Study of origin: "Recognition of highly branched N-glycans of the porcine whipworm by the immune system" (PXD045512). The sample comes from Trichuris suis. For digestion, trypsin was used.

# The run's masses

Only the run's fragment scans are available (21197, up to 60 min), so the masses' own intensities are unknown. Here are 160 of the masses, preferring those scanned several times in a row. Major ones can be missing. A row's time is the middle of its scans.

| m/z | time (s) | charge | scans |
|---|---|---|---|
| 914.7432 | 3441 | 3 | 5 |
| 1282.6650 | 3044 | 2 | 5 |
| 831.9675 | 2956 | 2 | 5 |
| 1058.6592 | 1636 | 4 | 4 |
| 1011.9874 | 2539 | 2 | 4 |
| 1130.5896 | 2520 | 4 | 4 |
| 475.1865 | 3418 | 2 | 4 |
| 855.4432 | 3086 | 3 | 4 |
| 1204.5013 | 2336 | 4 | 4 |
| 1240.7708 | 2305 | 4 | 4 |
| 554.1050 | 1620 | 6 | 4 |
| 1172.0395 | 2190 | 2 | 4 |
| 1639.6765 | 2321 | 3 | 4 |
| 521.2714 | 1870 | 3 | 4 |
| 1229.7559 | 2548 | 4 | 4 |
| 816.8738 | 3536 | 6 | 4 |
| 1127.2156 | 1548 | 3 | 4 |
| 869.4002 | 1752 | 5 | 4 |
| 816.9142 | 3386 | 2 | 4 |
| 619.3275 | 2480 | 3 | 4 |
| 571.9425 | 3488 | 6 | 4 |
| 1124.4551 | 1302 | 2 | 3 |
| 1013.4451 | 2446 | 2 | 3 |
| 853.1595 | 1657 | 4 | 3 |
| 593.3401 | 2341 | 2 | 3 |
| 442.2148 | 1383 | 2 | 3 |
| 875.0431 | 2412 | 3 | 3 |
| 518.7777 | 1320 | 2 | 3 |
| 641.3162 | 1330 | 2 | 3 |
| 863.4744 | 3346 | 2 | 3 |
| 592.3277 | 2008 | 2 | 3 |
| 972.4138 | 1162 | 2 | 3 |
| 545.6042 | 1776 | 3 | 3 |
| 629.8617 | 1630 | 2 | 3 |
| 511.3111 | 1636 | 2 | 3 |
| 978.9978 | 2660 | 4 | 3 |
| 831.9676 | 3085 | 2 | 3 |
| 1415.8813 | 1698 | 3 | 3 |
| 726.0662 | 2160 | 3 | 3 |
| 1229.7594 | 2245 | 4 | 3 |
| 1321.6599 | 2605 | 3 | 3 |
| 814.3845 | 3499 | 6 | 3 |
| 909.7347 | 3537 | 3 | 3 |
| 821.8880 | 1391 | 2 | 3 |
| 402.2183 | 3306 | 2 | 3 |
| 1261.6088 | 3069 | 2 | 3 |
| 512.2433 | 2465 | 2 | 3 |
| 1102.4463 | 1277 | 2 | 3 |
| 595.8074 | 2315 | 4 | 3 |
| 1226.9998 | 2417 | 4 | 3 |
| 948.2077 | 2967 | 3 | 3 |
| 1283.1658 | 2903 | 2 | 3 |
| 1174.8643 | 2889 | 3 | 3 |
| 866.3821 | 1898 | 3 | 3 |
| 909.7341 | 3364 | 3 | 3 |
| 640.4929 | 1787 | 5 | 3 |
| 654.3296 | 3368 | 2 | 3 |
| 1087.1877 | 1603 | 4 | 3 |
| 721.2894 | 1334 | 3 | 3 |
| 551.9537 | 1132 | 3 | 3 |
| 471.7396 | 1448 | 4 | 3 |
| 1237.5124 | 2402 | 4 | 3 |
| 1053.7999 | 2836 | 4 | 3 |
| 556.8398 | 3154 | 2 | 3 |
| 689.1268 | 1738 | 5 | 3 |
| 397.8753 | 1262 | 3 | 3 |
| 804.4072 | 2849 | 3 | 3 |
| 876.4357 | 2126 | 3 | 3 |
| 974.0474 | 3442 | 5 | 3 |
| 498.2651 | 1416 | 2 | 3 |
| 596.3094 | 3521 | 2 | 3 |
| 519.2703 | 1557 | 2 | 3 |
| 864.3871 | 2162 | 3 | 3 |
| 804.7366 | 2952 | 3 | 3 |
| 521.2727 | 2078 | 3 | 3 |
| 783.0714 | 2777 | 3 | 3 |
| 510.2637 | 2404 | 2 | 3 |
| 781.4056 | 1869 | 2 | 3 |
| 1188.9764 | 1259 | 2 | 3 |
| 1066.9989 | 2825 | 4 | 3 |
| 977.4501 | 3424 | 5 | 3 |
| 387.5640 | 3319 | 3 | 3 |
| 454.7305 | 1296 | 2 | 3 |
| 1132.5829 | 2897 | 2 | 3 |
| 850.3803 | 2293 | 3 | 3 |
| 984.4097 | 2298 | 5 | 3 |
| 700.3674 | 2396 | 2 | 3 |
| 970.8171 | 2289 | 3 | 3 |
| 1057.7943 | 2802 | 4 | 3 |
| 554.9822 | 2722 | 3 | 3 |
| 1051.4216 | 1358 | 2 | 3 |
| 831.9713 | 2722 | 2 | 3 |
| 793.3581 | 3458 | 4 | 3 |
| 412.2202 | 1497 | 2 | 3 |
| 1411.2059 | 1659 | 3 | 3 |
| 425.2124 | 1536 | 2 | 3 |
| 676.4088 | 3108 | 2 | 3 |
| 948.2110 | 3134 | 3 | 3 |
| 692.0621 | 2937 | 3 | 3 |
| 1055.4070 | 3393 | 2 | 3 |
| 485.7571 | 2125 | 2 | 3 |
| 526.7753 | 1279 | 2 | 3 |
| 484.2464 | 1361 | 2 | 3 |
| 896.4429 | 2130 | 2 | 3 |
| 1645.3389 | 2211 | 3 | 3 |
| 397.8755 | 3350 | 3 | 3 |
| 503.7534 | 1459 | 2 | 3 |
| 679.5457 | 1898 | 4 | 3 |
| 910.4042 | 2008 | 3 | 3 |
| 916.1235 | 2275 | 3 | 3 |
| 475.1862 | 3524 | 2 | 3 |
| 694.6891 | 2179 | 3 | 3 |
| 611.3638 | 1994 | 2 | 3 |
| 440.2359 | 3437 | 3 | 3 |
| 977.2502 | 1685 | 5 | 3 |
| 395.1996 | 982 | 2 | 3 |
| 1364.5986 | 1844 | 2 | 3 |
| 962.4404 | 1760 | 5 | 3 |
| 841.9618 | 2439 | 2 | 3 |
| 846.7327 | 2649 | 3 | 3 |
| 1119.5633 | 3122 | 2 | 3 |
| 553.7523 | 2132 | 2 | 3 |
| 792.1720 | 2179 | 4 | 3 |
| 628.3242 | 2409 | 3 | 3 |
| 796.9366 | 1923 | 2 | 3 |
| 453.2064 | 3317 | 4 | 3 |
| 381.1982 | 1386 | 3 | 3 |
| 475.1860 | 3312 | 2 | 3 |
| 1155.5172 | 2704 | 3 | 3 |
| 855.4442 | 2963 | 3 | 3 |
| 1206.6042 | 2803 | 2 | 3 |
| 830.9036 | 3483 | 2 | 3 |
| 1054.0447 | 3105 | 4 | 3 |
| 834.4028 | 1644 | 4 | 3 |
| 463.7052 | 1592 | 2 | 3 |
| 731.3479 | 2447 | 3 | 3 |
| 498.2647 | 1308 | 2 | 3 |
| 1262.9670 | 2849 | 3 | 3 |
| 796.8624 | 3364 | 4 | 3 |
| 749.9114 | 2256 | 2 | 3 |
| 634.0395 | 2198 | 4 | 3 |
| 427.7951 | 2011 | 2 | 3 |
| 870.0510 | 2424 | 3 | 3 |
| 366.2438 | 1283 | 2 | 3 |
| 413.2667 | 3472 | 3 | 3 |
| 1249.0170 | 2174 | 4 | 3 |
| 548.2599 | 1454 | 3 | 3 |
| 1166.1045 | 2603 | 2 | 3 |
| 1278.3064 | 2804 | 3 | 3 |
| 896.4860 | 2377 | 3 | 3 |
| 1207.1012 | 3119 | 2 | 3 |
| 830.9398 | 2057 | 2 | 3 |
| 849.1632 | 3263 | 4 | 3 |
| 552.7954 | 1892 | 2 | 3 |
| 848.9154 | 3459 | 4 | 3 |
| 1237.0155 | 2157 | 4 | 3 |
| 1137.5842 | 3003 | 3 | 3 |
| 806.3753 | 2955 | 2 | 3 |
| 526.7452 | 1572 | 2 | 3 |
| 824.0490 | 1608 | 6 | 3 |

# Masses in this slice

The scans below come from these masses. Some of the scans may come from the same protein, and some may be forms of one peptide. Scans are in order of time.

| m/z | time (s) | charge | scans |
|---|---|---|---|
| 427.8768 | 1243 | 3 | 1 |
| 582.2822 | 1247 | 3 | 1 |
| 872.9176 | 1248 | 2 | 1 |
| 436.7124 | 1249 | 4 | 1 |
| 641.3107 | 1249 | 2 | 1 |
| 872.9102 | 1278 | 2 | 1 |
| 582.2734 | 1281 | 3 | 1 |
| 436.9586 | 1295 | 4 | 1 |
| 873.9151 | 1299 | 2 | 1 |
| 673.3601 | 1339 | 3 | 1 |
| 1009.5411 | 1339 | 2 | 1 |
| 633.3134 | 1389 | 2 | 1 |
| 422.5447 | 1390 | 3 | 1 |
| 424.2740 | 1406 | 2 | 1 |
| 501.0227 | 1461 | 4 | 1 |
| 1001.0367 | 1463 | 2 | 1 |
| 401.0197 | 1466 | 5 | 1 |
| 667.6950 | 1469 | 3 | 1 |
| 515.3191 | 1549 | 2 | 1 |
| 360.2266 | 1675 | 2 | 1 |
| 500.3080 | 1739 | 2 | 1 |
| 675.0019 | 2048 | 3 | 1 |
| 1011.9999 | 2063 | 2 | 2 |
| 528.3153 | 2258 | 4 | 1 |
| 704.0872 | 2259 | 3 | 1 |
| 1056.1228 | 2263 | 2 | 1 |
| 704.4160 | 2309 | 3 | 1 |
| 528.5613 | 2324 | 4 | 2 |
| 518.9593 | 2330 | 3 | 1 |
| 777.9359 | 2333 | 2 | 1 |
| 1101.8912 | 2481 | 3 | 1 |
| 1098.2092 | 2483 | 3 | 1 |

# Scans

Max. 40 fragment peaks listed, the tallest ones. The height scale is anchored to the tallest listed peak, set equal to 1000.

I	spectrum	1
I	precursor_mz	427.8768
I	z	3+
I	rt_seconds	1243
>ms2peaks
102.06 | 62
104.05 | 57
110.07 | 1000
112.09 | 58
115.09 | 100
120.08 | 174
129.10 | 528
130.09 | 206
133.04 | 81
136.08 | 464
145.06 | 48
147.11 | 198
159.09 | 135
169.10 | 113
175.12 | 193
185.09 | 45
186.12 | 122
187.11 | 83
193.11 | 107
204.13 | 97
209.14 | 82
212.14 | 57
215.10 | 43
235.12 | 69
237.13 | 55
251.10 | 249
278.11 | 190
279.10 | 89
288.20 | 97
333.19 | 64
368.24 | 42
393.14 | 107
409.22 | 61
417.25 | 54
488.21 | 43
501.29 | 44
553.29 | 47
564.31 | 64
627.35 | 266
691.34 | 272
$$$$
Proposed sequence: VDYNVPM[Oxidation]KDGK
P(correct): 90%
Lower-ranked matches: nothing close
Identified fragments: 147.11 y1, 204.13 y2, 691.34 y6, 215.10 b2, 129.10 y1-H2O, 130.09 y1-NH3, 186.12 y2-H2O, 627.35 y6-CH4SO, 187.11 a2, 393.14 internal DYN, 104.05 immonium M, 136.08 immonium Y

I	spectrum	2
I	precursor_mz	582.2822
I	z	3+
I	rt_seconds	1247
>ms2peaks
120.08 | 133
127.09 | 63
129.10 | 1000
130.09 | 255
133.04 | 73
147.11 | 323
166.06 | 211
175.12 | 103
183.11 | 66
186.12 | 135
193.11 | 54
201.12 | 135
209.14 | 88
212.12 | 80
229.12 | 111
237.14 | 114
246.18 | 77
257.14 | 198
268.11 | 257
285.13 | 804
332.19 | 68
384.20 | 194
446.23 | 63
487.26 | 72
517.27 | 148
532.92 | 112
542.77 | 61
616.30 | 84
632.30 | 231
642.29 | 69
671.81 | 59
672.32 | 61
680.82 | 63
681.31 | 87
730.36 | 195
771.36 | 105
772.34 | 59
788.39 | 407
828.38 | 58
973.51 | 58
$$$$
Proposed sequence: FHVEEEGKGVDANGQK via the M+1 peak
P(correct): 99%
Lower-ranked matches: nothing close
Identified fragments: 147.11 y1, 332.19 y3, 446.23 y4, 517.27 y5, 632.30 y6, 788.39 y8, 973.51 y10, 487.26 y10^2, 616.30 y12^2, 680.82 y13^2, 730.36 y14^2, 532.92 y15^3, 285.13 b2, 384.20 b3, 642.29 b5, 129.10 y1-H2O, 130.09 y1-NH3, 771.36 y8-NH3, 542.77 y11-H2O^2, 671.81 y13-H2O^2, 257.14 a2, 186.12 internal GK, 201.12 internal VE-CO, 209.14 internal HV-CO, 229.12 internal VE, 237.14 internal HV, 120.08 immonium F, 672.32 y13-H2O^2 M+1

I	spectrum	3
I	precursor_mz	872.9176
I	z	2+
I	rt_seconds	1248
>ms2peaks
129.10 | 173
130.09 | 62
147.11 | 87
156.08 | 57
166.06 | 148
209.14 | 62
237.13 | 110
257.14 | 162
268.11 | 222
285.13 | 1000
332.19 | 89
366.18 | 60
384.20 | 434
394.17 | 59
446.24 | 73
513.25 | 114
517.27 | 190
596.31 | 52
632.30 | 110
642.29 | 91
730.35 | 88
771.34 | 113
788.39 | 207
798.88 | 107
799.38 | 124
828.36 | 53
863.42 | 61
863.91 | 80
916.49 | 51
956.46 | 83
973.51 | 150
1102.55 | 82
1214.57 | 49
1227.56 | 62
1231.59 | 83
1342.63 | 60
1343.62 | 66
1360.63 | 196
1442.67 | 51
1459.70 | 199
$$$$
Proposed sequence: FHVEEEGKGVDANGQK via the M+1 peak
P(correct): 99%
Lower-ranked matches: nothing close
Identified fragments: 147.11 y1, 332.19 y3, 446.24 y4, 517.27 y5, 632.30 y6, 788.39 y8, 916.49 y9, 973.51 y10, 1102.55 y11, 1231.59 y12, 1360.63 y13, 1459.70 y14, 730.35 y14^2, 798.88 y15^2, 285.13 b2, 384.20 b3, 513.25 b4, 642.29 b5, 771.34 b6, 1227.56 b11, 129.10 y1-H2O, 130.09 y1-NH3, 1214.57 y12-NH3, 1342.63 y13-H2O, 1442.67 y14-NH3, 257.14 a2, 863.42 prec-H2O^2, 209.14 internal HV-CO, 237.13 internal HV, 366.18 internal HVE, 799.38 y15^2 M+1, 863.91 prec-H2O^2 M+1, 1343.62 y13-H2O M+1

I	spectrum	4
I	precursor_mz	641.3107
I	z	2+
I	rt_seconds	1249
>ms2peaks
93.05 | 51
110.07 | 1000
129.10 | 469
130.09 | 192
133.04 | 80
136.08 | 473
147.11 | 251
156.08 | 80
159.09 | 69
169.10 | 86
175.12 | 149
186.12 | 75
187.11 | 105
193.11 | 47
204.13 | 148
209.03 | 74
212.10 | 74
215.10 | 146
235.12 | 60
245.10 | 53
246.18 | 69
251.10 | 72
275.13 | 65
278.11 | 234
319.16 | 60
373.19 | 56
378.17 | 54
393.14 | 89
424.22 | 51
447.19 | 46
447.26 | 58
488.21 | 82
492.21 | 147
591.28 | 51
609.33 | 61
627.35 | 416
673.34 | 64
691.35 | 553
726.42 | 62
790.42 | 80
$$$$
The same neutral mass as scan 1, in a different charge state and at about the same time. The peaks in common include that scan's b2, y1, y2 and y6.
Proposed sequence: VDYNVPM[Oxidation]KDGK
P(correct): 99%
Lower-ranked matches: nothing close
Identified fragments: 147.11 y1, 204.13 y2, 319.16 y3, 447.26 y4, 691.35 y6, 790.42 y7, 215.10 b2, 378.17 b3, 492.21 b4, 591.28 b5, 129.10 y1-H2O, 130.09 y1-NH3, 186.12 y2-H2O, 627.35 y6-CH4SO, 726.42 y7-CH4SO, 187.11 a2, 373.19 internal PM[Oxidation]K, 393.14 internal DYN, 488.21 internal PM[Oxidation]KD, 136.08 immonium Y

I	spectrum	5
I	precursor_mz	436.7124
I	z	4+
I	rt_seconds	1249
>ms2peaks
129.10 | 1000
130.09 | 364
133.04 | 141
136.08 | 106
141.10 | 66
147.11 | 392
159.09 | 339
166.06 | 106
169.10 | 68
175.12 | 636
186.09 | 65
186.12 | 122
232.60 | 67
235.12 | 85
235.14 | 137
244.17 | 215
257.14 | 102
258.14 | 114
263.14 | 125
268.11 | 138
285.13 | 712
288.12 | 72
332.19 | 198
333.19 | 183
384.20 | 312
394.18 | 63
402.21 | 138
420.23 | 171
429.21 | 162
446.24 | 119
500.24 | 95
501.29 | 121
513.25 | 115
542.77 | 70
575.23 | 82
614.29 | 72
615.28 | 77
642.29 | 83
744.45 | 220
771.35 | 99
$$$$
Proposed sequence: FHVEEEGKGVDANGQK
P(correct): 99%
Lower-ranked matches: nothing close
Identified fragments: 147.11 y1, 332.19 y3, 446.24 y4, 285.13 b2, 384.20 b3, 513.25 b4, 642.29 b5, 614.29 b11^2, 129.10 y1-H2O, 130.09 y1-NH3, 258.14 y2-NH3, 429.21 y4-NH3, 500.24 y5-NH3, 615.28 y6-NH3, 542.77 y11-H2O^2, 186.09 internal AN, 186.12 internal GK

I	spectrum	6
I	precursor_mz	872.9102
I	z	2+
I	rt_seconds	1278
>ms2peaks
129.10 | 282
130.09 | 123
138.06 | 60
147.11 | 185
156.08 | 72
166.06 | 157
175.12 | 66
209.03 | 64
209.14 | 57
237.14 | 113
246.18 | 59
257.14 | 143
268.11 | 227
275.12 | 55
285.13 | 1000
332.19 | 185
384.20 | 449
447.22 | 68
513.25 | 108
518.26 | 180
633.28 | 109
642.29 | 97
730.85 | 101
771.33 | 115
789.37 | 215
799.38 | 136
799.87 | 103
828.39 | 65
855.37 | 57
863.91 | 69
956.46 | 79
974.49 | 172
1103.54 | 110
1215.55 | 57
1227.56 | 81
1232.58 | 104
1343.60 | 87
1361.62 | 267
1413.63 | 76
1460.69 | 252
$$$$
Against scan 5, this peptide measures about 0.99 Da heavier. Recurring here: scan 5's b2, b3, b4, b5, y1 and y3. Shifted by that mass: that scan's y4 to 447.22.
Proposed sequence: FHVEEEGKGVDAN[Deamidated]GQK
P(correct): 99%
Lower-ranked matches: nothing close
Identified fragments: 147.11 y1, 332.19 y3, 447.22 y4, 518.26 y5, 633.28 y6, 789.37 y8, 974.49 y10, 1103.54 y11, 1232.58 y12, 1361.62 y13, 1460.69 y14, 730.85 y14^2, 799.38 y15^2, 285.13 b2, 384.20 b3, 513.25 b4, 642.29 b5, 771.33 b6, 1227.56 b11, 1413.63 b13, 129.10 y1-H2O, 130.09 y1-NH3, 1215.55 y12-NH3, 1343.60 y13-H2O, 257.14 a2, 863.91 prec-H2O^2, 209.14 internal HV-CO, 237.14 internal HV

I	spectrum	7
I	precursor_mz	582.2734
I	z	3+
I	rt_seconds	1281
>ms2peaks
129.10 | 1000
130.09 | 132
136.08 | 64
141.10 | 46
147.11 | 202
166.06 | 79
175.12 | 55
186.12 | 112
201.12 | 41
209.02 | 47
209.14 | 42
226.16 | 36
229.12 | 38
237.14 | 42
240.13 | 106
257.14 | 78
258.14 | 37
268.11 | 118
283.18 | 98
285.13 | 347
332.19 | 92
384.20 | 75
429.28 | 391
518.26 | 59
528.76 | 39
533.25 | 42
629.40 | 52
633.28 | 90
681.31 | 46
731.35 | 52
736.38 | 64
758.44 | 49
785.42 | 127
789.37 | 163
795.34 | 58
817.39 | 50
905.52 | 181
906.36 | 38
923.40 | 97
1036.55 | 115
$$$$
Same neutral mass as scan 6, in a different charge state and at about the same time. Recurring here: that scan's b2, b3, y1, y3, y5, y6 and y8.
Proposed sequence: FHVEEEGKGVDAN[Deamidated]GQK
P(correct): 85%
Lower-ranked matches: nothing close
Identified fragments: 147.11 y1, 332.19 y3, 518.26 y5, 633.28 y6, 789.37 y8, 681.31 y13^2, 533.25 y15^3, 285.13 b2, 384.20 b3, 129.10 y1-H2O, 130.09 y1-NH3, 258.14 y2-NH3, 257.14 a2

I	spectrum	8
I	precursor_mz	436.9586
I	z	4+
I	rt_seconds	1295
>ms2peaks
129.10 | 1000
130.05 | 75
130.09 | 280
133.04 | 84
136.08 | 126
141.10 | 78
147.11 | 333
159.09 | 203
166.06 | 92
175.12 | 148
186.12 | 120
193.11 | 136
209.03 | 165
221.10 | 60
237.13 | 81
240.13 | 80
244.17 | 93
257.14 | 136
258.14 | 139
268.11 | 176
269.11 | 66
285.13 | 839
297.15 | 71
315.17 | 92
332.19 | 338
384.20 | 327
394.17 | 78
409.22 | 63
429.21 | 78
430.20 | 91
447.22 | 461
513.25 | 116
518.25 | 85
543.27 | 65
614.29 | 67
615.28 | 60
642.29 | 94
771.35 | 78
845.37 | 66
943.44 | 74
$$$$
Same neutral mass as scan 6, at another charge and at about the same time. Recurring here: scan 6's b2, b3, b4, b5, y1, y3, y4 and y5.
Proposed sequence: FHVEEEGKGVDAN[Deamidated]GQK
P(correct): 95%
Lower-ranked matches: nothing close
Identified fragments: 147.11 y1, 332.19 y3, 447.22 y4, 518.25 y5, 285.13 b2, 384.20 b3, 513.25 b4, 642.29 b5, 614.29 b11^2, 129.10 y1-H2O, 130.09 y1-NH3, 258.14 y2-NH3, 315.17 y3-NH3, 429.21 y4-H2O, 430.20 y4-NH3, 615.28 y6-H2O, 543.27 y11-H2O^2, 257.14 a2, 186.12 internal GK, 237.13 internal HV

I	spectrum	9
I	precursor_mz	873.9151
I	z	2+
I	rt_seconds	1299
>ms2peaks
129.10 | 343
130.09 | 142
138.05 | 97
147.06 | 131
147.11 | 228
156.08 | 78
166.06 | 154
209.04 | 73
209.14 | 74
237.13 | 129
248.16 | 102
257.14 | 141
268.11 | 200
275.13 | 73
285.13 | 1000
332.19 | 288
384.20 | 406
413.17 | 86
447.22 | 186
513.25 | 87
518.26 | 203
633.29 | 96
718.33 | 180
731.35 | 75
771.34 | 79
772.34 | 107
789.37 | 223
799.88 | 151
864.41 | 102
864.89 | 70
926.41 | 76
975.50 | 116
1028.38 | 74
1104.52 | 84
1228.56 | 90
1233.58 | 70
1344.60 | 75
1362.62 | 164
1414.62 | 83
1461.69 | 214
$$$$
Proposed sequence: FHVEEEGKGVDAN[Deamidated]GQK via the M+2 peak
P(correct): 80%
Lower-ranked matches: nothing close
Identified fragments: 147.11 y1, 332.19 y3, 447.22 y4, 518.26 y5, 633.29 y6, 789.37 y8, 285.13 b2, 384.20 b3, 513.25 b4, 771.34 b6, 129.10 y1-H2O, 130.09 y1-NH3, 772.34 y8-NH3, 1344.60 y13-NH3, 257.14 a2, 209.14 internal HV-CO, 237.13 internal HV

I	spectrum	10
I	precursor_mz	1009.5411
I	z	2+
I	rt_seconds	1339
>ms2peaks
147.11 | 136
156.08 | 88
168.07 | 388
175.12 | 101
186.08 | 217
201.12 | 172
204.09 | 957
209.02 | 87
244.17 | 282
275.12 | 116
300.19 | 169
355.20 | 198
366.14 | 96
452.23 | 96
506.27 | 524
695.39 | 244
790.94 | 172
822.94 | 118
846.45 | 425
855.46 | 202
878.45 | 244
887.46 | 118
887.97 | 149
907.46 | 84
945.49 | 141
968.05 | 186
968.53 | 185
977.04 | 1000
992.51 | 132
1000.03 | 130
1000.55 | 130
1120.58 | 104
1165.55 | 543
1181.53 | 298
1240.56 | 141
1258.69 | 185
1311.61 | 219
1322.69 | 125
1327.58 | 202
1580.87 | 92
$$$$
Proposed sequence: SLVLM[Oxidation]SHLGRPDGHKEPK via the M+1 peak
P(correct): 90%
Lower-ranked matches: nothing close
Identified fragments: 147.11 y1, 244.17 y2, 695.39 y6, 907.46 y8, 1120.58 y10, 201.12 b2, 300.19 b3, 1322.69 b12, 822.94 b15^2, 887.46 b16^2, 355.20 y3-H2O, 1258.69 b12-CH4SO, 1580.87 b15-CH4SO, 878.45 b16-H2O^2, 977.04 prec-CH4SO^2, 1000.03 prec-H2O^2, 452.23 internal GHKE, 887.97 b16^2 M+1

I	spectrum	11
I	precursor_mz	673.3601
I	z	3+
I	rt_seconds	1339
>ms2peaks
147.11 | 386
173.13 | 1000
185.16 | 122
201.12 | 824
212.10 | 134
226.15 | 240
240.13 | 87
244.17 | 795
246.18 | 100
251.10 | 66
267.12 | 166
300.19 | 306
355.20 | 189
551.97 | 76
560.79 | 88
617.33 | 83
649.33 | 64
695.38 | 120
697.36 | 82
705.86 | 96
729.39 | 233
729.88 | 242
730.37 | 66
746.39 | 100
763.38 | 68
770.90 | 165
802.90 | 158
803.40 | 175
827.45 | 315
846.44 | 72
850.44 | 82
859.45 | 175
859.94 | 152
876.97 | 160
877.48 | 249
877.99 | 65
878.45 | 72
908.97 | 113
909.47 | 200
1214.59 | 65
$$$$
Proposed sequence: SLVLM[Oxidation]SHLGRPDGHKEPK via the M+1 peak
P(correct): 99%
Lower-ranked matches: nothing close
Identified fragments: 147.11 y1, 244.17 y2, 695.38 y6, 560.79 y10^2, 617.33 y11^2, 729.39 y13^2, 802.90 y14^2, 859.45 y15^2, 908.97 y16^2, 201.12 b2, 300.19 b3, 226.15 y2-H2O, 355.20 y3-H2O, 770.90 y14-CH4SO^2, 827.45 y15-CH4SO^2, 850.44 y15-H2O^2, 876.97 y16-CH4SO^2, 878.45 b16-H2O^2, 173.13 a2, 803.40 y14^2 M+1, 877.48 y16-CH4SO^2 M+1, 909.47 y16^2 M+1

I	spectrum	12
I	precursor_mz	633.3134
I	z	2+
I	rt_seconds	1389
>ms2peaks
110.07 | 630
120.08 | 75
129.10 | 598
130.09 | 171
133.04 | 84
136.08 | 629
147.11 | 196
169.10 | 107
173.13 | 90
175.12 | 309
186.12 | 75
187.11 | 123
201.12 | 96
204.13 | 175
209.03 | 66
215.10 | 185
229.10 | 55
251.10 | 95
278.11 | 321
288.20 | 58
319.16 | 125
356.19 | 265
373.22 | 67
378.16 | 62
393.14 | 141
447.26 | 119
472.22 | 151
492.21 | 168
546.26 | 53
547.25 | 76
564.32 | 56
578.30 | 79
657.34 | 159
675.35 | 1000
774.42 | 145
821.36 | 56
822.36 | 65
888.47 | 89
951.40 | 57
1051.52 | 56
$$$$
Relative to scan 4, this peptide measures about 15.99 Da lighter. Recurring here: scan 4's b2, b3, b4, y1, y2, y3 and y4. Moved by the same mass: that scan's y6 to 675.35, y7 to 774.42.
Proposed sequence: VDYNVPMKDGK
P(correct): 99%
Lower-ranked matches: nothing close
Identified fragments: 147.11 y1, 204.13 y2, 319.16 y3, 447.26 y4, 578.30 y5, 675.35 y6, 774.42 y7, 888.47 y8, 1051.52 y9, 215.10 b2, 378.16 b3, 492.21 b4, 129.10 y1-H2O, 130.09 y1-NH3, 186.12 y2-H2O, 657.34 y6-H2O, 187.11 a2, 229.10 internal PM, 278.11 internal YN, 393.14 internal DYN, 472.22 internal PMKD, 136.08 immonium Y

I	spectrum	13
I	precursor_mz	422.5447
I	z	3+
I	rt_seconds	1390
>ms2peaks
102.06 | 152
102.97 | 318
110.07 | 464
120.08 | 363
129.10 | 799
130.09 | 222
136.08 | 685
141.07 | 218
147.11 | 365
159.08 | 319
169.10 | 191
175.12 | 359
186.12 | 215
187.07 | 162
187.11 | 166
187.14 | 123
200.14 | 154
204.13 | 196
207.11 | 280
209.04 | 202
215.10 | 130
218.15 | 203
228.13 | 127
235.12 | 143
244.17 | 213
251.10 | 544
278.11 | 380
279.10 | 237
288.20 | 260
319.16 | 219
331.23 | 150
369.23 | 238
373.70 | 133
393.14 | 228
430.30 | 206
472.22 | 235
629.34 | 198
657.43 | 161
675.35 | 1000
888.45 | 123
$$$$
The same neutral mass as scan 12, at another charge and at about the same time. The peaks in common include that scan's b2, y1, y2, y3, y6 and y8.
Proposed sequence: VDYNVPMKDGK
P(correct): 99%
Lower-ranked matches: nothing close
Identified fragments: 147.11 y1, 204.13 y2, 319.16 y3, 675.35 y6, 888.45 y8, 215.10 b2, 129.10 y1-H2O, 130.09 y1-NH3, 186.12 y2-H2O, 187.11 a2, 393.14 internal DYN, 472.22 internal PMKD, 136.08 immonium Y

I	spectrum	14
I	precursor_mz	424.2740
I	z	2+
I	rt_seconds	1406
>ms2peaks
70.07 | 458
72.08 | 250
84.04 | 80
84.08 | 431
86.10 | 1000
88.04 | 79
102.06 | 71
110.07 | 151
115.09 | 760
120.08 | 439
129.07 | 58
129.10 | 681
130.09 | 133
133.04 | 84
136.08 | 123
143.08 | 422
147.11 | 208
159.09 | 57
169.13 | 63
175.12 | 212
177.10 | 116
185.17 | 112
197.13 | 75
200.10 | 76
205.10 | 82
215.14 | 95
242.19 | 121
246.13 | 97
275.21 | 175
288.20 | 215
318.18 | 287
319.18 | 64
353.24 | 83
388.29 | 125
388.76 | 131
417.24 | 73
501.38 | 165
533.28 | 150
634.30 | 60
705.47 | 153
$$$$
Proposed sequence: AAGFLLKK
P(correct): 99%
Lower-ranked matches: nothing close
Identified fragments: 147.11 y1, 275.21 y2, 388.29 y3, 501.38 y4, 705.47 y6, 353.24 y6^2, 388.76 y7^2, 143.08 b2, 200.10 b3, 129.10 y1-H2O, 130.09 y1-NH3, 115.09 a2, 129.07 internal AG, 177.10 internal GF-CO, 205.10 internal GF, 242.19 internal LK, 318.18 internal GFL, 84.08 immonium K-NH3, 86.10 immonium L/I, 120.08 immonium F

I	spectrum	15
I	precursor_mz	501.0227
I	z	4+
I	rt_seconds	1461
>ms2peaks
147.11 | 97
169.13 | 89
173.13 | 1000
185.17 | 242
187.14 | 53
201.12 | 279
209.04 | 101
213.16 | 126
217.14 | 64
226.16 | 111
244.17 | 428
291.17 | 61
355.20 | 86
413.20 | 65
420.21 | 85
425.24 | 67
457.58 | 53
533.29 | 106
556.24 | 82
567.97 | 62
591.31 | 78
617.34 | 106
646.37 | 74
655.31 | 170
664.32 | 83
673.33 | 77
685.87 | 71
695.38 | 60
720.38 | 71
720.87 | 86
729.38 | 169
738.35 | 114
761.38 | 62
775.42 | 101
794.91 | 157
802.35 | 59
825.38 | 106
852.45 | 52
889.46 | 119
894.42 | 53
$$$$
Proposed sequence: SLVLMSHLGRPDGHKEPK
P(correct): 99%
Lower-ranked matches: nothing close
Identified fragments: 147.11 y1, 244.17 y2, 355.20 y9^3, 617.34 y11^2, 685.87 y12^2, 457.58 y12^3, 729.38 y13^2, 794.91 y14^2, 567.97 y15^3, 201.12 b2, 226.16 y2-H2O, 889.46 y8-H2O, 720.38 y13-H2O^2, 720.87 y13-NH3^2, 173.13 a2, 185.17 internal LV-CO, 213.16 internal LV
Probable co-eluting peptide: INELIESGK, 2+, precursor 501.78. Ions: 291.17 y3, 420.21 y4, 533.29 y5, 646.37 y6, 775.42 y7

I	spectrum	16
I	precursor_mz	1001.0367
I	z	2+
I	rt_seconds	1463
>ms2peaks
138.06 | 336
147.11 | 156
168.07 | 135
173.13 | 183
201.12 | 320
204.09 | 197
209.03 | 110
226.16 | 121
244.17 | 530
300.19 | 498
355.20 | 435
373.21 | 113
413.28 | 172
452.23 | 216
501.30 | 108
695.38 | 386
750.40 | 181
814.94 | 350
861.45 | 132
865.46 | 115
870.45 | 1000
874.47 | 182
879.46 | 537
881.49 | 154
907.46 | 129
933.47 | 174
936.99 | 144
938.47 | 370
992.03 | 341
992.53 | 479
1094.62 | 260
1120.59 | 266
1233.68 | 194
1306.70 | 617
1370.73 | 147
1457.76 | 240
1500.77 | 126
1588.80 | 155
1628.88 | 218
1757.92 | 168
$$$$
Same neutral mass as scan 15, at another charge and at about the same time. The peaks in common include that scan's b2, y1 and y2.
Proposed sequence: SLVLMSHLGRPDGHKEPK
P(correct): 99%
Lower-ranked matches: nothing close
Identified fragments: 147.11 y1, 244.17 y2, 373.21 y3, 501.30 y4, 695.38 y6, 907.46 y8, 1120.59 y10, 1233.68 y11, 1370.73 y12, 1457.76 y13, 1588.80 y14, 201.12 b2, 300.19 b3, 413.28 b4, 881.49 b8, 1094.62 b10, 1306.70 b12, 1500.77 b14, 1628.88 b15, 814.94 b15^2, 1757.92 b16, 879.46 b16^2, 226.16 y2-H2O, 355.20 y3-H2O, 750.40 b7-H2O, 870.45 b16-H2O^2, 173.13 a2, 992.03 prec-H2O^2, 992.53 prec-NH3^2, 452.23 internal GHKE

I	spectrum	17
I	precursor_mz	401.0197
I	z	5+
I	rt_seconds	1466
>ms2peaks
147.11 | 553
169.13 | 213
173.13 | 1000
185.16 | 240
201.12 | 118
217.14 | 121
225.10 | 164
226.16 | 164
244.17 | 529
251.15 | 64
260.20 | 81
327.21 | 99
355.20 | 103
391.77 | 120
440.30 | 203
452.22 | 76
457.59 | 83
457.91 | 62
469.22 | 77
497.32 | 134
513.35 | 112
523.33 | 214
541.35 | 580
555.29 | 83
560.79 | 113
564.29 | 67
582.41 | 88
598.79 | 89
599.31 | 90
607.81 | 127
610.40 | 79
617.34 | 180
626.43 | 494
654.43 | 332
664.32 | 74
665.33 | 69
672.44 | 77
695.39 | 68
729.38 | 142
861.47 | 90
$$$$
Same neutral mass as scan 15, in a different charge state and at about the same time. Shared peaks include scan 15's b2, y1, y2, y9^3, y11^2, y12^3 and y13^2.
Proposed sequence: SLVLMSHLGRPDGHKEPK
P(correct): 99%
Lower-ranked matches: nothing close
Identified fragments: 147.11 y1, 244.17 y2, 251.15 y4^2, 695.39 y6, 355.20 y9^3, 560.79 y10^2, 617.34 y11^2, 457.59 y12^3, 729.38 y13^2, 201.12 b2, 226.16 y2-H2O, 173.13 a2, 225.10 internal SH, 327.21 internal LGR, 469.22 internal LMSH

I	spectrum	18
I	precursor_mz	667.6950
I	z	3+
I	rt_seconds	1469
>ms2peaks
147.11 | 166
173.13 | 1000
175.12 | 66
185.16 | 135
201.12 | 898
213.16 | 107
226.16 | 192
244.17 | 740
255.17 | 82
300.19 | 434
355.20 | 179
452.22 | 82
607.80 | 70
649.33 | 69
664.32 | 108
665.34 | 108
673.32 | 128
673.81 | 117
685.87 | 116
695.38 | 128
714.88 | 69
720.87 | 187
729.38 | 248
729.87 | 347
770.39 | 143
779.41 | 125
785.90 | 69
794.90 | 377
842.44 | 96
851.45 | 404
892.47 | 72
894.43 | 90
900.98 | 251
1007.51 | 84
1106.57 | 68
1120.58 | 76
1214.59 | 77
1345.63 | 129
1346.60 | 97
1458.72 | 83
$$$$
The same neutral mass as scan 17, at another charge and at about the same time. Recurring here: scan 17's b2, y1, y2, y6 and y13^2.
Proposed sequence: SLVLMSHLGRPDGHKEPK
P(correct): 99%
Lower-ranked matches: nothing close
Identified fragments: 147.11 y1, 244.17 y2, 695.38 y6, 685.87 y12^2, 729.38 y13^2, 794.90 y14^2, 851.45 y15^2, 900.98 y16^2, 201.12 b2, 300.19 b3, 226.16 y2-H2O, 355.20 y3-H2O, 720.87 y13-NH3^2, 785.90 y14-H2O^2, 842.44 y15-H2O^2, 892.47 y16-NH3^2, 173.13 a2, 185.16 internal LV-CO, 213.16 internal LV, 452.22 internal GHKE

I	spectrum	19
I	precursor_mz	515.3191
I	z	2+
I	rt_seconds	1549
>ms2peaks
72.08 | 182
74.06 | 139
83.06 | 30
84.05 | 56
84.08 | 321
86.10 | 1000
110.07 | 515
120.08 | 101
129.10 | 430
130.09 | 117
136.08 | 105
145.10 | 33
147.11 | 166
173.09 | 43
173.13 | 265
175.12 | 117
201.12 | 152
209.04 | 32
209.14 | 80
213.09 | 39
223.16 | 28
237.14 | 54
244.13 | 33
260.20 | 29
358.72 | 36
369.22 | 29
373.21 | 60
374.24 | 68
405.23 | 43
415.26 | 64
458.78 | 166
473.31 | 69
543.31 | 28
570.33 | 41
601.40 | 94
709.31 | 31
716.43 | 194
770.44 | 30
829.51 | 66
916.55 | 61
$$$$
Proposed sequence: LSIDKVNLK
P(correct): 99%
Lower-ranked matches: nothing close
Identified fragments: 147.11 y1, 260.20 y2, 374.24 y3, 473.31 y4, 601.40 y5, 716.43 y6, 358.72 y6^2, 829.51 y7, 415.26 y7^2, 916.55 y8, 458.78 y8^2, 201.12 b2, 770.44 b7, 129.10 y1-H2O, 130.09 y1-NH3, 173.13 a2, 244.13 internal DK, 72.08 immonium V, 84.08 immonium K-NH3, 86.10 immonium L/I

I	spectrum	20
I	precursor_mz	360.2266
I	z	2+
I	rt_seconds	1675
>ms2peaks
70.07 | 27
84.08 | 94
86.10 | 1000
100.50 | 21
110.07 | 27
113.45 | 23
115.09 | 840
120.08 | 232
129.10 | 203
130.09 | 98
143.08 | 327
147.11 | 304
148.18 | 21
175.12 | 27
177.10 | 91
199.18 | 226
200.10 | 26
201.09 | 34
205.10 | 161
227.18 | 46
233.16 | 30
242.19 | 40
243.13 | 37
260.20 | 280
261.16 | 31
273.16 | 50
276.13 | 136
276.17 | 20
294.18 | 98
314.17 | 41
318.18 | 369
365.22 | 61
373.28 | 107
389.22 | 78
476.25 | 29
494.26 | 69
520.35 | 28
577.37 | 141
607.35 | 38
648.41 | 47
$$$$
Relative to scan 14, the neutral mass is about 128.09 Da lighter. Recurring here: that scan's b2, b3 and y1. Shifted by that mass: that scan's y3 to 260.20 (y2 here), y4 to 373.28 (y3 here), y6 to 577.37 (y5 here).
Proposed sequence: AAGFLLK
P(correct): 99%
Lower-ranked matches: nothing close
Identified fragments: 147.11 y1, 260.20 y2, 373.28 y3, 520.35 y4, 577.37 y5, 648.41 y6, 143.08 b2, 200.10 b3, 129.10 y1-H2O, 130.09 y1-NH3, 242.19 y2-H2O, 115.09 a2, 177.10 internal GF-CO, 199.18 internal LL-CO, 205.10 internal GF, 227.18 internal LL, 233.16 internal FL-CO, 261.16 internal FL, 276.13 internal AGF, 318.18 internal GFL, 389.22 internal AGFL, 84.08 immonium K-NH3, 86.10 immonium L/I, 120.08 immonium F

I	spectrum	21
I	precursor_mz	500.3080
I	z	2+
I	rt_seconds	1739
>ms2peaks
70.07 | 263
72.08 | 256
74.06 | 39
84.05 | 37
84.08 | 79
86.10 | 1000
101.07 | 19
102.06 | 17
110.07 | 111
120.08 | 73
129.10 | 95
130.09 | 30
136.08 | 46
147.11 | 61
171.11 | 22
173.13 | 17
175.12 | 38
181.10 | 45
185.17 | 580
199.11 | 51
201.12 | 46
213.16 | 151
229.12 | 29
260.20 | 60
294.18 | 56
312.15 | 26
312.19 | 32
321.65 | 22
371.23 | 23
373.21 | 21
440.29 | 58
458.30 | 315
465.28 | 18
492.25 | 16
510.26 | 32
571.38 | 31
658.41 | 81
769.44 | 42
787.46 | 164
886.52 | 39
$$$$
Proposed sequence: IVESLPTIK
P(correct): 99%
Lower-ranked matches: nothing close
Identified fragments: 147.11 y1, 260.20 y2, 458.30 y4, 571.38 y5, 658.41 y6, 787.46 y7, 886.52 y8, 213.16 b2, 129.10 y1-H2O, 130.09 y1-NH3, 440.29 y4-H2O, 769.44 y7-H2O, 185.17 a2, 171.11 internal PT-CO, 173.13 internal SL-CO, 181.10 internal PT-H2O, 199.11 internal PT, 201.12 internal SL, 229.12 internal VE, 294.18 internal LPT-H2O, 312.19 internal LPT, 70.07 immonium P, 72.08 immonium V, 74.06 immonium T, 84.05 immonium E-H2O, 84.08 immonium K-NH3, 86.10 immonium L/I, 102.06 immonium E

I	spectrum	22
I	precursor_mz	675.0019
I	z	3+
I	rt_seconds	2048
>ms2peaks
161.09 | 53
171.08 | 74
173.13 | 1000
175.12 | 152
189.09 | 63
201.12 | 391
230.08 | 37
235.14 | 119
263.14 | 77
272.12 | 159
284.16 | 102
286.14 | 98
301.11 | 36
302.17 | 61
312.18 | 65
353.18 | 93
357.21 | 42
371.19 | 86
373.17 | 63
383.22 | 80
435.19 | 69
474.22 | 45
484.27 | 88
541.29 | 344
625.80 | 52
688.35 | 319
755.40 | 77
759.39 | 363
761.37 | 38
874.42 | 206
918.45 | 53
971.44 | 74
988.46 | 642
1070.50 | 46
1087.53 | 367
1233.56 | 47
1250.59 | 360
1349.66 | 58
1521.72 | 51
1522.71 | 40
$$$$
Proposed sequence: SLTSLGDVYVNDAFGTAHR
P(correct): 99%
Lower-ranked matches: nothing close
Identified fragments: 175.12 y1, 312.18 y2, 383.22 y3, 484.27 y4, 541.29 y5, 688.35 y6, 759.39 y7, 874.42 y8, 988.46 y9, 1087.53 y10, 1250.59 y11, 625.80 y11^2, 1349.66 y12, 201.12 b2, 302.17 b3, 971.44 y9-NH3, 1070.50 y10-NH3, 1233.56 y11-NH3, 284.16 b3-H2O, 371.19 b4-H2O, 755.40 b8-H2O, 918.45 b9-H2O, 1522.71 b15-NH3, 173.13 a2, 161.09 internal TS-CO, 171.08 internal TS-H2O, 189.09 internal TS, 230.08 internal ND, 235.14 internal VY-CO, 263.14 internal VY, 272.12 internal GDV, 286.14 internal LGD, 301.11 internal NDA, 373.17 internal SLGD, 435.19 internal GDVY

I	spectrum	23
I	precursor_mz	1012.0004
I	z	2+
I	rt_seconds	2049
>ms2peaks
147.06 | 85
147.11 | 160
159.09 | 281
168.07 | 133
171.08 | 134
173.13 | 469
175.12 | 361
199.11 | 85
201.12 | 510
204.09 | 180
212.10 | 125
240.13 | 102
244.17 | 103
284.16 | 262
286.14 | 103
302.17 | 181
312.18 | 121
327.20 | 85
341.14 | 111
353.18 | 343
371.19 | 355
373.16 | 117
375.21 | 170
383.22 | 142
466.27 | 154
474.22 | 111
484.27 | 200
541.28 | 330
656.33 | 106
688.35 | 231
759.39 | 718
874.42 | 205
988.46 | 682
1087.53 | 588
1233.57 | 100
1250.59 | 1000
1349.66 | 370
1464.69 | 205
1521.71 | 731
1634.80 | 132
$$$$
Same neutral mass as scan 22, at another charge and at about the same time. Recurring here: that scan's y5, y6, y7, y8, y9, y10, y11 and y12.
Proposed sequence: SLTSLGDVYVNDAFGTAHR
P(correct): 99%
Lower-ranked matches: nothing close
Identified fragments: 175.12 y1, 312.18 y2, 383.22 y3, 541.28 y5, 688.35 y6, 759.39 y7, 874.42 y8, 988.46 y9, 1087.53 y10, 1250.59 y11, 1349.66 y12, 1464.69 y13, 1521.71 y14, 1634.80 y15, 201.12 b2, 302.17 b3, 1233.57 y11-NH3, 284.16 b3-H2O, 371.19 b4-H2O, 484.27 b5-H2O, 656.33 b7-H2O, 173.13 a2, 286.14 internal LGD

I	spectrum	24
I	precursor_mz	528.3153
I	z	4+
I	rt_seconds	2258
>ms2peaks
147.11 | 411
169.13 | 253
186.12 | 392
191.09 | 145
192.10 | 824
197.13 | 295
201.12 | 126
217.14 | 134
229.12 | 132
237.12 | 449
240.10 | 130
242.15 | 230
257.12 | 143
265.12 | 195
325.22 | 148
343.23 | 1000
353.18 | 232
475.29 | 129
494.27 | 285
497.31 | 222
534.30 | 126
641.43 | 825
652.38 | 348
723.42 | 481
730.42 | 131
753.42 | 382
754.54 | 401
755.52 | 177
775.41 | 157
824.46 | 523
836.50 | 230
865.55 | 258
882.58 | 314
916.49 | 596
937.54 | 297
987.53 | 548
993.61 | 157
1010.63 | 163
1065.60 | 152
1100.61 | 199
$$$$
Proposed sequence: YTLRPVADALQQLLGKPVK
P(correct): 99%
Lower-ranked matches: nothing close
Identified fragments: 147.11 y1, 343.23 y3, 641.43 y6, 882.58 y8, 1010.63 y9, 265.12 b2, 534.30 b4, 730.42 b6, 916.49 b8, 987.53 b9, 494.27 b9^2, 1100.61 b10, 325.22 y3-H2O, 865.55 y8-NH3, 993.61 y9-NH3, 497.31 y9-NH3^2, 237.12 a2, 169.13 internal PV-CO, 186.12 internal GK, 197.13 internal PV, 242.15 internal LQ, 257.12 internal QQ

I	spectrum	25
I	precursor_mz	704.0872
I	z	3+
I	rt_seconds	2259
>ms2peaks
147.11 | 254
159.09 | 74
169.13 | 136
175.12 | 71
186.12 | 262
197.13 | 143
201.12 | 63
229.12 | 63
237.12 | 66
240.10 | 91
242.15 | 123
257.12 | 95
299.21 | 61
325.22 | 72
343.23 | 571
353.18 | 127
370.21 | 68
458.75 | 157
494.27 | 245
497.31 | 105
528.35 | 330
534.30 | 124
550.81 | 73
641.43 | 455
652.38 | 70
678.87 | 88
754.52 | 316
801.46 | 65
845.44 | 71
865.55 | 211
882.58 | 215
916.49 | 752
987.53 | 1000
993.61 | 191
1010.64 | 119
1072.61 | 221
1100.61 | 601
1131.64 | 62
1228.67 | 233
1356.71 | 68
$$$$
Same neutral mass as scan 24, at another charge and at about the same time. The peaks in common include scan 24's b9, b9^2, b10, y1, y3, y6, y8 and y9.
Proposed sequence: YTLRPVADALQQLLGKPVK
P(correct): 99%
Lower-ranked matches: nothing close
Identified fragments: 147.11 y1, 343.23 y3, 528.35 y5, 641.43 y6, 754.52 y7, 882.58 y8, 1010.64 y9, 534.30 b4, 801.46 b7, 916.49 b8, 458.75 b8^2, 987.53 b9, 494.27 b9^2, 1100.61 b10, 550.81 b10^2, 1228.67 b11, 678.87 b12^2, 325.22 y3-H2O, 865.55 y8-NH3, 993.61 y9-NH3, 497.31 y9-NH3^2, 237.12 a2, 1072.61 a10, 169.13 internal PV-CO, 186.12 internal GK, 197.13 internal PV, 242.15 internal LQ, 257.12 internal QQ, 299.21 internal LGK, 370.21 internal LQQ

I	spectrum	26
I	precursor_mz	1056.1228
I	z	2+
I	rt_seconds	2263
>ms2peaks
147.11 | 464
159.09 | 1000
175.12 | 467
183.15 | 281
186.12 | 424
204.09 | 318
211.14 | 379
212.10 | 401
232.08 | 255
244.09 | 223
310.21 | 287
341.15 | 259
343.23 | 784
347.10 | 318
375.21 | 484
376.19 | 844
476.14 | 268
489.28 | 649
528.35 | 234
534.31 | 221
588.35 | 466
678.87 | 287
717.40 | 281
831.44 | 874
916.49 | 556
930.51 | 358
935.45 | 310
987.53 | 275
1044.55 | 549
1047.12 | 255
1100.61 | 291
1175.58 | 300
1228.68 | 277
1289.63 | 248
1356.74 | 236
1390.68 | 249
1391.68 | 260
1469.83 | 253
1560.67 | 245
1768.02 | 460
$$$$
Proposed sequence: YTLRPVADALQQLLGKPVK via the M+1 peak
P(correct): 99%
Lower-ranked matches: nothing close
Identified fragments: 147.11 y1, 343.23 y3, 528.35 y5, 534.31 b4, 916.49 b8, 987.53 b9, 1100.61 b10, 1228.68 b11, 1356.74 b12, 678.87 b12^2, 1469.83 b13, 1768.02 b16, 1047.12 prec-NH3^2

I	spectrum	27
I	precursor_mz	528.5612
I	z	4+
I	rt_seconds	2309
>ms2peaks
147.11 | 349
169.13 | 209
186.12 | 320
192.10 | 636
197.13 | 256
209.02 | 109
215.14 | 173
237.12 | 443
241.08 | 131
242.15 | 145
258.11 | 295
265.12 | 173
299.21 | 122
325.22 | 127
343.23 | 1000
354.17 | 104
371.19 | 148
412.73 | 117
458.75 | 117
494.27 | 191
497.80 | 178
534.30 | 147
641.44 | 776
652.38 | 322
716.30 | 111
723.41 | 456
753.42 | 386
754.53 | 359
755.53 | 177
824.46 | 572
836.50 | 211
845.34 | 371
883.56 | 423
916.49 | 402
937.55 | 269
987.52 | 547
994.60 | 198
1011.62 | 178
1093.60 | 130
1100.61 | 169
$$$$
Relative to scan 25, this peptide measures about 0.98 Da heavier. The peaks in common include scan 25's b8, b8^2, b9, b9^2, b10, y1, y3 and y6. Moved by the same mass: scan 25's y8 to 883.56, y9 to 1011.62.
Proposed sequence: YTLRPVADALQQ[Deamidated]LLGKPVK
P(correct): 90%
Lower-ranked matches: nothing close
Identified fragments: 147.11 y1, 343.23 y3, 641.44 y6, 883.56 y8, 1011.62 y9, 265.12 b2, 534.30 b4, 916.49 b8, 458.75 b8^2, 987.52 b9, 494.27 b9^2, 1100.61 b10, 325.22 y3-H2O, 994.60 y9-NH3, 497.80 y9-NH3^2, 237.12 a2, 169.13 internal PV-CO, 186.12 internal GK, 197.13 internal PV, 215.14 internal TL, 242.15 internal LQ, 258.11 internal QQ[Deamidated], 299.21 internal LGK, 371.19 internal LQQ[Deamidated]

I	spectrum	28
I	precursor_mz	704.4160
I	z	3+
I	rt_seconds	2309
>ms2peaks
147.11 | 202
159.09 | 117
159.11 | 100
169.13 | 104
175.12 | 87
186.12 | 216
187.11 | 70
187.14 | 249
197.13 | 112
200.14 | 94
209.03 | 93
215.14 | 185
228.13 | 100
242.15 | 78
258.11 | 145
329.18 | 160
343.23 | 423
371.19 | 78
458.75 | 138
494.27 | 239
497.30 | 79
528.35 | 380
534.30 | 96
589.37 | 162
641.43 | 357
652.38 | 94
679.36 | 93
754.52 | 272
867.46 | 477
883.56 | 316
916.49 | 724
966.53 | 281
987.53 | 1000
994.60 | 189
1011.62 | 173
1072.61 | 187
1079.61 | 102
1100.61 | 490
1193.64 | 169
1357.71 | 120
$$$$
Same neutral mass as scan 27, in a different charge state and at about the same time. Recurring here: that scan's b9, b9^2, b10, y1, y3, y6, y8 and y9.
Proposed sequence: YTLRPVADALQQ[Deamidated]LLGKPVK
P(correct): 98%
Lower-ranked matches: nothing close
Identified fragments: 147.11 y1, 343.23 y3, 528.35 y5, 641.43 y6, 754.52 y7, 883.56 y8, 1011.62 y9, 534.30 b4, 916.49 b8, 458.75 b8^2, 987.53 b9, 494.27 b9^2, 1100.61 b10, 1357.71 b12, 679.36 b12^2, 994.60 y9-NH3, 1072.61 a10, 169.13 internal PV-CO, 186.12 internal GK, 187.14 internal TL-CO, 197.13 internal PV, 215.14 internal TL, 242.15 internal LQ, 258.11 internal QQ[Deamidated], 371.19 internal LQQ[Deamidated]

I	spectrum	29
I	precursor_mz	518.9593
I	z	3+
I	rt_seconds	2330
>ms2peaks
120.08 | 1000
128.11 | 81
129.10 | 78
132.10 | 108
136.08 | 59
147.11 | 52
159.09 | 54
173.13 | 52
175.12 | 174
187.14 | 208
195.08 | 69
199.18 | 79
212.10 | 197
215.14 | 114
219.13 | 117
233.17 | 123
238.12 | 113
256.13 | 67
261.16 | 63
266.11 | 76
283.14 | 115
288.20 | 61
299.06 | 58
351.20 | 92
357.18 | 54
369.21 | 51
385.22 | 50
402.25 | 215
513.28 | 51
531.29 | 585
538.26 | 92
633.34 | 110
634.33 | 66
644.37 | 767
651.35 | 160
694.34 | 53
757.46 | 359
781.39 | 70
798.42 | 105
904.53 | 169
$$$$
Proposed sequence: NPAPGTIFLLENLR
P(correct): 99%
Lower-ranked matches: nothing close
Identified fragments: 175.12 y1, 288.20 y2, 402.25 y3, 531.29 y4, 644.37 y5, 757.46 y6, 904.53 y7, 212.10 b2, 283.14 b3, 538.26 b6, 651.35 b7, 798.42 b8, 385.22 y3-NH3, 195.08 b2-NH3, 266.11 b3-NH3, 633.34 b7-H2O, 781.39 b8-NH3, 513.28 prec-NH3^3, 187.14 internal TI-CO, 215.14 internal TI, 233.17 internal IF-CO, 238.12 internal PGT-H2O, 256.13 internal PGT, 261.16 internal IF, 357.18 internal LEN, 369.21 internal PGTI, 120.08 immonium F

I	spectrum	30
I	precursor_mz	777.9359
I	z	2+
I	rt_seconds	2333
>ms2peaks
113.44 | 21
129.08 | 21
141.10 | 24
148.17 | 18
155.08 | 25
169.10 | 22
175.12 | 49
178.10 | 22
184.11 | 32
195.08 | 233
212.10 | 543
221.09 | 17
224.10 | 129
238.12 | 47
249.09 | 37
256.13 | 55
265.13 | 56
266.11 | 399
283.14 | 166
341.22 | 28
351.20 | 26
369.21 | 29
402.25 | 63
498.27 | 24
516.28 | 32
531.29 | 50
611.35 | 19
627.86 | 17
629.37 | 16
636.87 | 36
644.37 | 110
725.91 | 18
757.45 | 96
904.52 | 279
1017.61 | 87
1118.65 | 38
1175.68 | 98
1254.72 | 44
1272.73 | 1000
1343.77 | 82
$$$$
The same neutral mass as scan 29, in a different charge state and at about the same time. Shared peaks include that scan's b2, b3, y1, y3, y4, y5, y6 and y7.
Proposed sequence: NPAPGTIFLLENLR
P(correct): 99%
Lower-ranked matches: nothing close
Identified fragments: 175.12 y1, 402.25 y3, 531.29 y4, 644.37 y5, 757.45 y6, 904.52 y7, 1017.61 y8, 1118.65 y9, 1175.68 y10, 1272.73 y11, 636.87 y11^2, 1343.77 y12, 212.10 b2, 283.14 b3, 1254.72 y11-H2O, 627.86 y11-H2O^2, 195.08 b2-NH3, 265.13 b3-H2O, 266.11 b3-NH3, 184.11 a2, 141.10 internal PA-CO, 155.08 internal PG, 169.10 internal PA, 238.12 internal PGT-H2O, 256.13 internal PGT, 369.21 internal PGTI, 516.28 internal PGTIF, 629.37 internal PGTIFL

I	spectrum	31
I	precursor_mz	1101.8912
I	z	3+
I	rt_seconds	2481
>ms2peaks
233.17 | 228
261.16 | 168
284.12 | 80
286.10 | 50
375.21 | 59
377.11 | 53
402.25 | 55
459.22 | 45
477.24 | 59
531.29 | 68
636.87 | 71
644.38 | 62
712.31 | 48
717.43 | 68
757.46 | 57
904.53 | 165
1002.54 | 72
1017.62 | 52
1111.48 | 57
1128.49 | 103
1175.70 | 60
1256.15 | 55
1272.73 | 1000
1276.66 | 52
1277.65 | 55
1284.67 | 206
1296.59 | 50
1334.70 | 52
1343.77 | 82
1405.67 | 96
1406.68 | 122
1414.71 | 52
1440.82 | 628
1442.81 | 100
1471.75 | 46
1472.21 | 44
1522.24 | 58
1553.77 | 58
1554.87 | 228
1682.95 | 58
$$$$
Compared with scan 30, the neutral mass is about 1748.79 Da heavier. Recurring here: scan 30's y5, y6, y7, y8, y10, y11, y11^2 and y12.
Proposed sequence: FLTDC[Carbamidomethyl]VGPEVEEAC[Propionamide]KNPAPGTIFLLENLR
P(correct): 65%
Lower-ranked matches: nothing close
Identified fragments: 402.25 y3, 531.29 y4, 644.38 y5, 757.46 y6, 904.53 y7, 1017.62 y8, 1175.70 y10, 1272.73 y11, 636.87 y11^2, 1343.77 y12, 1440.82 y13, 1554.87 y14, 1682.95 y15, 1256.15 y22^2, 1284.67 y23^2, 1471.75 y26^2, 1522.24 y27^2, 261.16 b2, 477.24 b4, 459.22 b4-H2O, 233.17 a2, 284.12 internal GPE, 377.11 internal TDC[Carbamidomethyl]

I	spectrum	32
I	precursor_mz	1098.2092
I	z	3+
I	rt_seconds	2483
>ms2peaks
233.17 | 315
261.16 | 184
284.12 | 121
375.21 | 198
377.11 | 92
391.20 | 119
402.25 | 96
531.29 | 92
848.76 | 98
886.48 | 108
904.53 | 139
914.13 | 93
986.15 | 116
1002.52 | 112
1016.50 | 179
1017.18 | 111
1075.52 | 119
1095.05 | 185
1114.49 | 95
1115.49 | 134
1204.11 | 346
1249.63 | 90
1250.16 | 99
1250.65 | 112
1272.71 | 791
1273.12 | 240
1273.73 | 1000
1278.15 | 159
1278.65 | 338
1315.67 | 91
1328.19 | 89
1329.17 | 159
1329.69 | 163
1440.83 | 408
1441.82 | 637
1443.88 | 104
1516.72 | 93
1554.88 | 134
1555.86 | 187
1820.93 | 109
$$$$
Proposed sequence: FLTDC[Carbamidomethyl]VGPEVEEAC[Carbamidomethyl]KN[Deamidated]PAPGTIFLLENLR via the M+2 peak
P(correct): 90%
Lower-ranked matches: nothing close
Identified fragments: 402.25 y3, 531.29 y4, 904.53 y7, 1272.71 y11, 1440.83 y13, 1555.86 y14, 1249.63 y22^2, 1278.15 y23^2, 261.16 b2, 233.17 a2, 284.12 internal GPE, 377.11 internal TDC[Carbamidomethyl], 1278.65 y23^2 M+1, 1441.82 y13 M+1

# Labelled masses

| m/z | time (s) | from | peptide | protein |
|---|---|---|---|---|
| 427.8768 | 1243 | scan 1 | VDYNVPM[Oxidation]KDGK | Phosphoglycerate kinase (A0A085MFD5) |
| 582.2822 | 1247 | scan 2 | FHVEEEGKGVDANGQK via the M+1 peak | Phosphoglycerate kinase (A0A085MFD5) |
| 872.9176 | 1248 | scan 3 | FHVEEEGKGVDANGQK via the M+1 peak | Phosphoglycerate kinase (A0A085MFD5) |
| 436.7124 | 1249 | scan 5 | FHVEEEGKGVDANGQK | Phosphoglycerate kinase (A0A085MFD5) |
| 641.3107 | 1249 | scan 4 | VDYNVPM[Oxidation]KDGK | Phosphoglycerate kinase (A0A085MFD5) |
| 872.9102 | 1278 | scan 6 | FHVEEEGKGVDAN[Deamidated]GQK | Phosphoglycerate kinase (A0A085MFD5) |
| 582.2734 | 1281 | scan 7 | FHVEEEGKGVDAN[Deamidated]GQK | Phosphoglycerate kinase (A0A085MFD5) |
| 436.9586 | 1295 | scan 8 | FHVEEEGKGVDAN[Deamidated]GQK | Phosphoglycerate kinase (A0A085MFD5) |
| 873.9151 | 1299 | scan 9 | FHVEEEGKGVDAN[Deamidated]GQK via the M+2 peak (uncertain) | Phosphoglycerate kinase (A0A085MFD5), if the peptide is right |
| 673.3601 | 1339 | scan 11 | SLVLM[Oxidation]SHLGRPDGHKEPK via the M+1 peak | Phosphoglycerate kinase (A0A085MFD5) |
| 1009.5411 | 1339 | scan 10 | SLVLM[Oxidation]SHLGRPDGHKEPK via the M+1 peak | Phosphoglycerate kinase (A0A085MFD5) |
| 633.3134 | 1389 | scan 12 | VDYNVPMKDGK | Phosphoglycerate kinase (A0A085MFD5) |
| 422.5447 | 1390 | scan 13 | VDYNVPMKDGK | Phosphoglycerate kinase (A0A085MFD5) |
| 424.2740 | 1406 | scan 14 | AAGFLLKK | Phosphoglycerate kinase (A0A085MFD5) |
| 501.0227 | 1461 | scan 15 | SLVLMSHLGRPDGHKEPK | Phosphoglycerate kinase (A0A085MFD5) |
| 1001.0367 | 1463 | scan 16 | SLVLMSHLGRPDGHKEPK | Phosphoglycerate kinase (A0A085MFD5) |
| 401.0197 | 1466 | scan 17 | SLVLMSHLGRPDGHKEPK | Phosphoglycerate kinase (A0A085MFD5) |
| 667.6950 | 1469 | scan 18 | SLVLMSHLGRPDGHKEPK | Phosphoglycerate kinase (A0A085MFD5) |
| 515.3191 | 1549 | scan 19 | LSIDKVNLK | Phosphoglycerate kinase (A0A085MFD5) |
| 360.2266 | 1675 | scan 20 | AAGFLLK | Phosphoglycerate kinase (A0A085MFD5) |
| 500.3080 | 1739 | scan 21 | IVESLPTIK | Phosphoglycerate kinase (A0A085MFD5) |
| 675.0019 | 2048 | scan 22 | SLTSLGDVYVNDAFGTAHR | Phosphoglycerate kinase (A0A085MFD5) |
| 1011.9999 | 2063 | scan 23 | SLTSLGDVYVNDAFGTAHR | Phosphoglycerate kinase (A0A085MFD5) |
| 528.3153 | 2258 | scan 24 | YTLRPVADALQQLLGKPVK | Phosphoglycerate kinase (A0A085MFD5) |
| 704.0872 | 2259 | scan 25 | YTLRPVADALQQLLGKPVK | Phosphoglycerate kinase (A0A085MFD5) |
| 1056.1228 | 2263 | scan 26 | YTLRPVADALQQLLGKPVK via the M+1 peak | Phosphoglycerate kinase (A0A085MFD5) |
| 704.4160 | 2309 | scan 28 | YTLRPVADALQQ[Deamidated]LLGKPVK | Phosphoglycerate kinase (A0A085MFD5) |
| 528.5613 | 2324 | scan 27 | YTLRPVADALQQ[Deamidated]LLGKPVK | Phosphoglycerate kinase (A0A085MFD5) |
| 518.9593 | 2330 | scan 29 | NPAPGTIFLLENLR | Phosphoglycerate kinase (A0A085MFD5) |
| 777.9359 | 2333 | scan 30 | NPAPGTIFLLENLR | Phosphoglycerate kinase (A0A085MFD5) |
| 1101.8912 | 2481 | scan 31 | FLTDC[Carbamidomethyl]VGPEVEEAC[Propionamide]KNPAPGTIFLLENLR (uncertain) | Phosphoglycerate kinase (A0A085MFD5), if the peptide is right |
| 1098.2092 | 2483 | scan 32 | FLTDC[Carbamidomethyl]VGPEVEEAC[Carbamidomethyl]KN[Deamidated]PAPGTIFLLENLR via the M+2 peak | Phosphoglycerate kinase (A0A085MFD5) |

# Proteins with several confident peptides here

- Scans 1, 2, 3, 4, 5, 6, 7, 8, 10, 11, 12, 13, 14, 15, 16, 17, 18, 19, 20, 21, 22, 23, 24, 25, 26, 27, 28, 29, 30 and 32: 11 peptides of Phosphoglycerate kinase (M513_03055, A0A085MFD5). These scans cover residues 6-14, 22-32, 39-47, 56-137, 151-169 and 183-190 of its 417 residues. Scans 9 and 31 may belong here too.